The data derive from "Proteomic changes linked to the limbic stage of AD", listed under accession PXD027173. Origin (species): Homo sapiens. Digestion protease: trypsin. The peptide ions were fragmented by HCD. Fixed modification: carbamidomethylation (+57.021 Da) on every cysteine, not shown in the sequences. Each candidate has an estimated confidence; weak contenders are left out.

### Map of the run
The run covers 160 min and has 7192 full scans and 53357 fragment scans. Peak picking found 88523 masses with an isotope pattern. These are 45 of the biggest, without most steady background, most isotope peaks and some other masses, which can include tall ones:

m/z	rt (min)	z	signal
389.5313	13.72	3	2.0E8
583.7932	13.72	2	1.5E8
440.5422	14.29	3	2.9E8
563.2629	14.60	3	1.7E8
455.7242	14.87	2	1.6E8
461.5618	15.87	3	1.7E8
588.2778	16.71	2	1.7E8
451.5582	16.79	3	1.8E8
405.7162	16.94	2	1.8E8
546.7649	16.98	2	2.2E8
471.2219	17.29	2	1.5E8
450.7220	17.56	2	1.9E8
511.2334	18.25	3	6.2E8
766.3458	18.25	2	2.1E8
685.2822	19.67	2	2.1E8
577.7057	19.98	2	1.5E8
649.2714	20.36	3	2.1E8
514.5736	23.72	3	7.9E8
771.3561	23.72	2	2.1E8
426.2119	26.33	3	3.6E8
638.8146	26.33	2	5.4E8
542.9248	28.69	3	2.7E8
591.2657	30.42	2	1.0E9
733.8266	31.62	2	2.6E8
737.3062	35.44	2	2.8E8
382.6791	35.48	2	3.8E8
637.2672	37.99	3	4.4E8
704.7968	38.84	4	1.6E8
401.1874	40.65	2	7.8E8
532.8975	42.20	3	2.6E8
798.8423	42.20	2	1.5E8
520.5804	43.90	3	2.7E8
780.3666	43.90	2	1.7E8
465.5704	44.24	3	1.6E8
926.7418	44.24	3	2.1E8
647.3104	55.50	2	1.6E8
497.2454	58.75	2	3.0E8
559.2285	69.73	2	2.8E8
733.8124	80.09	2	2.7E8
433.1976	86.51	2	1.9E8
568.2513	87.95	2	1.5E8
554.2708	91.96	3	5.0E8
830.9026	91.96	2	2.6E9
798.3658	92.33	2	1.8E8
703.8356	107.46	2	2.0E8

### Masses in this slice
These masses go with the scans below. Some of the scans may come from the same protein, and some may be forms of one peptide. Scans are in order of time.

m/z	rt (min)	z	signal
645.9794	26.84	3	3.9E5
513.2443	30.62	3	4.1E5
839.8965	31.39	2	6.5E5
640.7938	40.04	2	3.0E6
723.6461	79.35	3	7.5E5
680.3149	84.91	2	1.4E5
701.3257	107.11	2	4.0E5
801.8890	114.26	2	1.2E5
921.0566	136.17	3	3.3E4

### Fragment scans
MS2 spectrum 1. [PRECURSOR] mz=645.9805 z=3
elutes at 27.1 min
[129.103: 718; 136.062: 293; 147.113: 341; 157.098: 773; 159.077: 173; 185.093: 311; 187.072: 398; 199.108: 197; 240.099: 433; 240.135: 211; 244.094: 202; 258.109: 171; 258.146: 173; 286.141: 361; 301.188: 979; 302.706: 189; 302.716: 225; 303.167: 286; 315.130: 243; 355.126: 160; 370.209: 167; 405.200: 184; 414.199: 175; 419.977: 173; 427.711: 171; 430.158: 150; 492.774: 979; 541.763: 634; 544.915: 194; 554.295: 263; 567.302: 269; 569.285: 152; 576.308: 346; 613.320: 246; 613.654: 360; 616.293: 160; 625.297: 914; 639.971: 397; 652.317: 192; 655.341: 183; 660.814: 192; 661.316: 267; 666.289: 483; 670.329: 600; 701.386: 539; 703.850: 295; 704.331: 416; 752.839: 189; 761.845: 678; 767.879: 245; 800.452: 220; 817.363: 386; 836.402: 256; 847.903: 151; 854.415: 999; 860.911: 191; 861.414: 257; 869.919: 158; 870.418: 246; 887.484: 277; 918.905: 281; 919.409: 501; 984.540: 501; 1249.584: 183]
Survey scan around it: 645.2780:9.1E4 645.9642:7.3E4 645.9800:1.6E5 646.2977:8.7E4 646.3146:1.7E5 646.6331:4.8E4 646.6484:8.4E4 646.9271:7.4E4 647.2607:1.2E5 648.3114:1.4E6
Best match: AGGGRPSSPSPSVVS[+79.9663]EKEK, 0.90
Labelled peaks: y1-H2O (129.103) | y1 (147.113) | y2-H2O (258.146) | b10²⁺ (427.711) | y9-H3PO4²⁺ (492.774) | y9²⁺ (541.763) | b13²⁺ (569.285) | precursor-H3PO4³⁺ (613.320) | precursor-H3PO4³⁺ isotope (613.654) | y11-NH3²⁺ (625.297) | precursor-H2O³⁺ (639.971) | b8-H2O (652.317) | b8 (670.329) | y6-H3PO4 (701.386) | y7-H3PO4 (800.452) | b10-H2O (836.402) | b10 (854.415) | y8-H3PO4 (887.484) | y9-H3PO4 (984.540) | y11-NH3 (1249.584)

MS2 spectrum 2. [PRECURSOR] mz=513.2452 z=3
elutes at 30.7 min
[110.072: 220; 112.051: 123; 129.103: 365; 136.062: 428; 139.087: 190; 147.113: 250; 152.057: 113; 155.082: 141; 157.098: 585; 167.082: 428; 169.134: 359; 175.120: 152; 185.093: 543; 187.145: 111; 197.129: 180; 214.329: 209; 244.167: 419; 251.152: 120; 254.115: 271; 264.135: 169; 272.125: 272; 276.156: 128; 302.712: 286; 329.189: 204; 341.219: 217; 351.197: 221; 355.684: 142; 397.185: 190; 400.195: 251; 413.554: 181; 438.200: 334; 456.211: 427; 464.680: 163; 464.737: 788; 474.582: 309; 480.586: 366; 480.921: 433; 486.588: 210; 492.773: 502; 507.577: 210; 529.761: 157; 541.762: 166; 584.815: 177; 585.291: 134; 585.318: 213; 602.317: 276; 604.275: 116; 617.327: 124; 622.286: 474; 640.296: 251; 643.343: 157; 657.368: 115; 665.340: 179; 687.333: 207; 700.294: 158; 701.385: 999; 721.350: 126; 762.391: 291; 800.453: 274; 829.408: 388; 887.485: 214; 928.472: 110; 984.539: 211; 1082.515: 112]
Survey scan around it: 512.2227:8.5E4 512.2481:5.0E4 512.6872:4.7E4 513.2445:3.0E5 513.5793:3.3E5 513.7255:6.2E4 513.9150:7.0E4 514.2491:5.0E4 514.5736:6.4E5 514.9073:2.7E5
Against scan 1, the neutral mass is about 398.21 Da lighter. Shared peaks include scan 1's y1 and y9²⁺. Moved by the same mass: that scan's b8 to 272.125 (b3 here), b10 to 456.211 (b5 here).
Best match: PSSPSPSVVS[+79.9663]EKEK, 0.99
Labelled peaks: y1-H2O (129.103) | y1 (147.113) | a2 (157.098) | b2-H2O (167.082) | b2 (185.093) | b3-H2O (254.115) | b3 (272.125) | y2 (276.156) | y6-H3PO4²⁺ (351.197) | b5-H2O (438.200) | b5 (456.211) | precursor-H3PO4³⁺ (480.586) | precursor-H3PO4³⁺ isotope (480.921) | y9-H3PO4²⁺ (492.773) | y9²⁺ (541.762) | y11-H3PO4²⁺ (584.815) | y11-H3PO4²⁺ isotope (585.318) | y5-H3PO4 (602.317) | b7-H2O (622.286) | b7 (640.296) | y5 (700.294) | y6-H3PO4 (701.385) | b8-H2O (721.350) | y7-H3PO4 (800.453) | y8-H3PO4 (887.485) | y9-H3PO4 (984.539) | y9 (1082.515)

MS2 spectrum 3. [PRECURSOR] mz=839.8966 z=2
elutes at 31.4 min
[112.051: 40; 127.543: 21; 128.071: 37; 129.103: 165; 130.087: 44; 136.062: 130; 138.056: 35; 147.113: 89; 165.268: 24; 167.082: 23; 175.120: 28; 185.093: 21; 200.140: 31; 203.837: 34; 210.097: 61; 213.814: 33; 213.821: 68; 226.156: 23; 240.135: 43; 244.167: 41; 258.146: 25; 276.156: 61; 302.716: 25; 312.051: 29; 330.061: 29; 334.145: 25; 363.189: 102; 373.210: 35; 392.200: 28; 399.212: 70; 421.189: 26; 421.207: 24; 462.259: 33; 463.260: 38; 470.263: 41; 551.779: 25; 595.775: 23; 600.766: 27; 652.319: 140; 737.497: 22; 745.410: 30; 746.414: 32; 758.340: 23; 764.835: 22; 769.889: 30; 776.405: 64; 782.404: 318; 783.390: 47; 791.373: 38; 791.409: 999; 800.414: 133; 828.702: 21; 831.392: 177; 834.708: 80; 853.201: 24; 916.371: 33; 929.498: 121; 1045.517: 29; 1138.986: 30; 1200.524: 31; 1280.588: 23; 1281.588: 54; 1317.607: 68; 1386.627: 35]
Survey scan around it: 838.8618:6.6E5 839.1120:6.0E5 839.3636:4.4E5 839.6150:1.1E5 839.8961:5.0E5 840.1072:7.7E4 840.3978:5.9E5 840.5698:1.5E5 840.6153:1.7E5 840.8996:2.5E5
Best match: AGGGRPSS[+79.9663]PSPSVVSEK, 0.80; else AGGGRPS[+79.9663]SPSPSVVSEK, 0.10
Labelled peaks (top candidate): y1-H2O (129.103) | y1-NH3 (130.087) | y1 (147.113) | y2-H2O (258.146) | y2 (276.156) | y3 (363.189) | internal SVVS (373.210) | b5 (399.212) | y4 (462.259) | internal PSVVS (470.263) | b8-H3PO4 (652.319) | y7 (745.410) | b10-H2O (916.371) | y9 (929.498) | y12 (1280.588)

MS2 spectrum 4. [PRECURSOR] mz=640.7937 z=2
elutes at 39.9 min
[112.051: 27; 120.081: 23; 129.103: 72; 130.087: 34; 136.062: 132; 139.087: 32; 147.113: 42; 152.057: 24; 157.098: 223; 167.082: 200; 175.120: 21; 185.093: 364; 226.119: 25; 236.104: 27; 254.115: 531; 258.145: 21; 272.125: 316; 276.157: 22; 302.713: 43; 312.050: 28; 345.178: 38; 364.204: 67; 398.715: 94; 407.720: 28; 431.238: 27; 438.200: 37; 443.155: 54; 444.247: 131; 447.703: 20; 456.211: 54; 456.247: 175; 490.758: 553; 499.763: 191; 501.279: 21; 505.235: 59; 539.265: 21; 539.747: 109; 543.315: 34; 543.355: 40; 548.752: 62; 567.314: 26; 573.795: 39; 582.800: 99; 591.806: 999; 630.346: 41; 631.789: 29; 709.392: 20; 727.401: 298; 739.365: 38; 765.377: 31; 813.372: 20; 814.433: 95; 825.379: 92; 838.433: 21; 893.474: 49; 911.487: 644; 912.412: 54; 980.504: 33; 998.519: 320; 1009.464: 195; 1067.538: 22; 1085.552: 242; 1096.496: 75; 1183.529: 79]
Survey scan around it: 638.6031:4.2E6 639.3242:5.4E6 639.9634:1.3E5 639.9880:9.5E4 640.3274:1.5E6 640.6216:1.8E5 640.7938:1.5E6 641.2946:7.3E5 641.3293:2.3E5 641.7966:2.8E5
Against scan 2, this peptide measures about 257.14 Da lighter. The peaks in common include that scan's b2, b3, b5, y1 and y2. Shifted by that mass: scan 2's y5 to 443.155 (y3 here), y9 to 825.379 (y7 here).
Best match: PSSPSPSVVS[+79.9663]EK, 0.99
Labelled peaks: y1-H2O (129.103) | y1-NH3 (130.087) | y1 (147.113) | a2 (157.098) | b2-H2O (167.082) | b2 (185.093) | b3-H2O (254.115) | y2-H2O (258.145) | b3 (272.125) | y2 (276.157) | y3-H3PO4 (345.178) | y7-H3PO4²⁺ (364.204) | y8-H3PO4²⁺ (407.720) | b5-H2O (438.200) | y3 (443.155) | y4-H3PO4 (444.247) | y8-H2O²⁺ (447.703) | b5 (456.211) | y9-H3PO4²⁺ (456.247) | y10-H3PO4²⁺ (499.763) | y9²⁺ (505.235) | y10-H2O²⁺ (539.747) | y5-H3PO4 (543.315) | y10²⁺ (548.752) | internal PSPSVV (567.314) | precursor-H3PO4²⁺ (591.806) | y6-H3PO4 (630.346) | precursor-H2O²⁺ (631.789) | y7-H3PO4 (727.401) | b8 (739.365) | y8-H3PO4 (814.433) | y7 (825.379) | b9 (838.433) | y9-H3PO4 (911.487) | y8 (912.412) | y10-H3PO4 (998.519) | y9 (1009.464) | y11-H3PO4 (1085.552) | y10 (1096.496) | y11 (1183.529)

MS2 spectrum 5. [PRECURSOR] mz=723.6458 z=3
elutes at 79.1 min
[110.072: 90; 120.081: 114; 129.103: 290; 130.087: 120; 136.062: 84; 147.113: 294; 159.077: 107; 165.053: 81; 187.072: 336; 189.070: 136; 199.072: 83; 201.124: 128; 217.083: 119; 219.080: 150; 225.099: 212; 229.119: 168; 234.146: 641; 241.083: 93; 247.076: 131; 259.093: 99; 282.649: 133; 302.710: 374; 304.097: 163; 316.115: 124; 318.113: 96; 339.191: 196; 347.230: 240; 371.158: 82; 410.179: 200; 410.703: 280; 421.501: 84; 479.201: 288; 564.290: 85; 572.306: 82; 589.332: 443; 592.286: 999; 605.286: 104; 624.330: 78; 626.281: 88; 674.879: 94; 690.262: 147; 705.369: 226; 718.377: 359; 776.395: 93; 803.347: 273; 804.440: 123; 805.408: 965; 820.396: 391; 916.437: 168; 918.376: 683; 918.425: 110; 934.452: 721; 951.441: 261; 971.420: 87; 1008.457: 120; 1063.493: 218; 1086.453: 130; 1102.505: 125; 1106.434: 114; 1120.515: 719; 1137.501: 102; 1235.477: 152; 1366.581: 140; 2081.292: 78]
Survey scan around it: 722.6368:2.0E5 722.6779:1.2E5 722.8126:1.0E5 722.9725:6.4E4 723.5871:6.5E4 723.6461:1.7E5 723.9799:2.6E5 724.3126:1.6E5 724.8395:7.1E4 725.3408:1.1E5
Best match: SHNAS[+79.9663]IIDMGEESENQLSK, 0.99
Labelled peaks: imm(H) (110.072) | y1-H2O (129.103) | y1-NH3 (130.087) | y1 (147.113) | internal GE-CO (159.077) | internal GE (187.072) | internal MG (189.070) | internal ES-H2O (199.072) | internal LS (201.124) | internal ES (217.083) | internal DM-CO (219.080) | b2 (225.099) | internal ID (229.119) | y2 (234.146) | internal EE-H2O (241.083) | internal DM (247.076) | internal EE (259.093) | internal DMG (304.097) | internal GEE (316.115) | internal MGE (318.113) | y3 (347.230) | b4 (410.179) | b8-H3PO4²⁺ (410.703) | b5-H3PO4 (479.201) | y5-NH3 (572.306) | y5 (589.332) | b6-H3PO4 (592.286) | y11²⁺ (626.281) | b6 (690.262) | b7-H3PO4 (705.369) | y6 (718.377) | b7 (803.347) | y7 (805.408) | b8-H3PO4 (820.396) | y8-H2O (916.437) | b8 (918.376) | y8 (934.452) | b9-H3PO4 (951.441) | b10-H3PO4 (1008.457) | y9 (1063.493) | y10-H2O (1102.505) | b10 (1106.434) | y10 (1120.515) | b11-H3PO4 (1137.501) | b11 (1235.477) | y12 (1366.581)

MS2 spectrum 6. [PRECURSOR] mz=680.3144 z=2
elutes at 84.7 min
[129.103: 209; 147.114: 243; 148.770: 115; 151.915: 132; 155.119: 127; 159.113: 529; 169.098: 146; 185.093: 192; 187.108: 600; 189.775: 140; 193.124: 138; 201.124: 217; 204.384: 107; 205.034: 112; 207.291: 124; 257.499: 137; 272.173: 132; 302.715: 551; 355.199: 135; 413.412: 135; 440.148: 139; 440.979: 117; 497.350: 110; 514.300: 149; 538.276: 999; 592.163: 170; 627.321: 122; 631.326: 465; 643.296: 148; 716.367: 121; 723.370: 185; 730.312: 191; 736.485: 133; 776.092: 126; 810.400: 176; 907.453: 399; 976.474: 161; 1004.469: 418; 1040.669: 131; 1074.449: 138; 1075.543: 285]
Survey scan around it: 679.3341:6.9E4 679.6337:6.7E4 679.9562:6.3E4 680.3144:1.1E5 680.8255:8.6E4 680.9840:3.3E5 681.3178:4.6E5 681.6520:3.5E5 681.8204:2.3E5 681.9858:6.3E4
Best match: SVVS[+79.9663]PSSFENVK, 0.99
Labelled peaks: y1-H2O (129.103) | y1 (147.114) | a2 (159.113) | b2-H2O (169.098) | internal PS (185.093) | b2 (187.108) | b4-H3PO4 (355.199) | y10-H3PO4²⁺ (538.276) | precursor-H3PO4²⁺ (631.326) | y6 (723.370) | y7 (810.400) | y8 (907.453) | y9-H3PO4 (976.474) | y9 (1074.449) | y10-H3PO4 (1075.543)

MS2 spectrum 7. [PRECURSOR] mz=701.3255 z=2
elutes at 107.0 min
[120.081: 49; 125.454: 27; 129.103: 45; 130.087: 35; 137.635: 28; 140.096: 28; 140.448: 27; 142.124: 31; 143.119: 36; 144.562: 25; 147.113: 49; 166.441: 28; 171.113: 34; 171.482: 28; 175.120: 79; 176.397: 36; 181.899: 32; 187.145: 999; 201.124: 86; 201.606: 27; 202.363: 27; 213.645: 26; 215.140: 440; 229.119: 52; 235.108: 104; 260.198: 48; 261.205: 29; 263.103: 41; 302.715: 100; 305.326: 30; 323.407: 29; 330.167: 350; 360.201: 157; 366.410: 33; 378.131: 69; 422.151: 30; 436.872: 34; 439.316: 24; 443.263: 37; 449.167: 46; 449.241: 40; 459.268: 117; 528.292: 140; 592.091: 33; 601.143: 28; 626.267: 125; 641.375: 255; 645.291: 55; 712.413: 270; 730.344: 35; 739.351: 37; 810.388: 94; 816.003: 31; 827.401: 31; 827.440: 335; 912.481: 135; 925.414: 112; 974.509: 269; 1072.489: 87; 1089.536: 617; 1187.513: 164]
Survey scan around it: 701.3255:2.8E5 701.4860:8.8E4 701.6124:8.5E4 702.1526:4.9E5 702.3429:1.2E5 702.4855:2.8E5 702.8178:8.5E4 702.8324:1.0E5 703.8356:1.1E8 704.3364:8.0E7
Best match: TLDFDALS[+79.9663]VGQR, 0.99
Labelled peaks: imm(F) (120.081) | y1 (175.120) | a2 (187.145) | internal LD-CO (201.124) | b2 (215.140) | internal LD (229.119) | internal DF-CO (235.108) | internal DF (263.103) | b3 (330.167) | y3 (360.201) | internal DFD (378.131) | internal DFDA (449.167) | y4 (459.268) | y5-H3PO4 (528.292) | y5 (626.267) | y6-H3PO4 (641.375) | b6-H2O (645.291) | y7-H3PO4 (712.413) | y6 (739.351) | y7 (810.388) | y8-H3PO4 (827.440) | y8 (925.414) | y9-H3PO4 (974.509) | y9 (1072.489) | y10-H3PO4 (1089.536) | y10 (1187.513)

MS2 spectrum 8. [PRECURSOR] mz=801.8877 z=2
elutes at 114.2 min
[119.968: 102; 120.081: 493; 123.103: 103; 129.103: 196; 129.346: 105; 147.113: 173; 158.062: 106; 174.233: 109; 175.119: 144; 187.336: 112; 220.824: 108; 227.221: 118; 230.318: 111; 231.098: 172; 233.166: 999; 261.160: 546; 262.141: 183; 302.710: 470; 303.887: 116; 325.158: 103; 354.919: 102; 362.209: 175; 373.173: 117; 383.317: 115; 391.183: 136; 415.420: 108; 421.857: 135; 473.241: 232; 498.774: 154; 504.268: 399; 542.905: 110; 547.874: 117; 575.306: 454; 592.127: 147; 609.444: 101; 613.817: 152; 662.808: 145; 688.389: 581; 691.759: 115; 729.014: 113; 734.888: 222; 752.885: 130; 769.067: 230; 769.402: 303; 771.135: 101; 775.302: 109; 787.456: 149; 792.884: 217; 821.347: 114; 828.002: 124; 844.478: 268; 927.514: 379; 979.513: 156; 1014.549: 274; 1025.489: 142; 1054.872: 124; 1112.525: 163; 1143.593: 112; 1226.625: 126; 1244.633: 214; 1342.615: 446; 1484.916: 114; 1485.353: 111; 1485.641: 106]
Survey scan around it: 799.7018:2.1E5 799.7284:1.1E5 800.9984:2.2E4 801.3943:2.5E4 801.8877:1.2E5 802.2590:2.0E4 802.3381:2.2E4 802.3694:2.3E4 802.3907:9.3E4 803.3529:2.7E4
Best match: LFTEST[+79.9663]GVLALEDK, 0.90; else LFTES[+79.9663]TGVLALEDK, 0.05
Labelled peaks (top candidate): imm(F) (120.081) | y1-H2O (129.103) | y1 (147.113) | internal TE (231.098) | a2 (233.166) | b2 (261.160) | y2 (262.141) | b3 (362.209) | y3-H2O (373.173) | y3 (391.183) | b4-H2O (473.241) | y4 (504.268) | y5 (575.306) | y12-H2O²⁺ (662.808) | y6 (688.389) | y7 (787.456) | precursor-H2O²⁺ (792.884) | y8 (844.478) | y9-H3PO4 (927.514) | y10-H3PO4 (1014.549) | y9 (1025.489) | y10 (1112.525) | y11-H3PO4 (1143.593) | y12-H3PO4 (1244.633) | y12 (1342.615)

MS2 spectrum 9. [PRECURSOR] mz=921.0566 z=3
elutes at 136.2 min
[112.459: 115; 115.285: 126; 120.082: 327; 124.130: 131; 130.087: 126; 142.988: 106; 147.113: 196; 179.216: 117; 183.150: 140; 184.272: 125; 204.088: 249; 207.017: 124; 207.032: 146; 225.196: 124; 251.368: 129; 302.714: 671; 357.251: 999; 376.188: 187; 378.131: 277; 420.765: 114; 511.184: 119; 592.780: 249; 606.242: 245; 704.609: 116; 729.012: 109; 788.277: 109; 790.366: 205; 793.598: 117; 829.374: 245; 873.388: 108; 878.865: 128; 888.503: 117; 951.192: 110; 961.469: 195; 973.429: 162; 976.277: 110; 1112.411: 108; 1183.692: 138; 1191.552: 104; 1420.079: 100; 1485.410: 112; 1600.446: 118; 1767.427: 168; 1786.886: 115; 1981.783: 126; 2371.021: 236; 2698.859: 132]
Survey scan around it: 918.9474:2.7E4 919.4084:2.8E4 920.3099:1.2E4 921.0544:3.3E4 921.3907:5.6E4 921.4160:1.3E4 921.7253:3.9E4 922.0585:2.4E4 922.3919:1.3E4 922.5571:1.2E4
Best match: DDFLDLAESPNAS[+79.9663]DTECSDEIPLK, 0.65; else DDFLDLAES[+79.9663]PNASDTECSDEIPLK, 0.20
Labelled peaks (top candidate): imm(F) (120.082) | y1-NH3 (130.087) | y1 (147.113) | y3 (357.251) | internal DFL (376.188) | b3 (378.131) | b5 (606.242) | b7 (790.366) | y15-H3PO4²⁺ (829.374) | y8 (961.469) | y10 (1191.552)

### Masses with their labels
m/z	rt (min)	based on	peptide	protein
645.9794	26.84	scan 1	AGGGRPSSPSPSVVS[+79.9663]EKEK	CADPS
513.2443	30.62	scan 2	PSSPSPSVVS[+79.9663]EKEK	CADPS
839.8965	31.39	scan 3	AGGGRPSS[+79.9663]PSPSVVSEK (site uncertain)	CADPS
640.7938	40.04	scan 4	PSSPSPSVVS[+79.9663]EK	CADPS
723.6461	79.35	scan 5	SHNAS[+79.9663]IIDMGEESENQLSK	CADPS
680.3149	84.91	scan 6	SVVS[+79.9663]PSSFENVK	CDC42
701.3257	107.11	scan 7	TLDFDALS[+79.9663]VGQR	DPYSL3
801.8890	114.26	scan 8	LFTEST[+79.9663]GVLALEDK (site uncertain)	CADPS (or a close relative)
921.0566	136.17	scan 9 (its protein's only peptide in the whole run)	DDFLDLAESPNAS[+79.9663]DTECSDEIPLK (site uncertain)	GRAMD4 (rests on one peptide)

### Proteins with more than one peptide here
- Scans 1, 2, 3, 4, 5 and 8: 6 peptides of Calcium-dependent secretion activator 1 (CADPS, Q9ULU8). These scans cover residues 84-102, 373-391 and 462-475 of its 1353 residues. 1 of the peptides could also come from a close relative.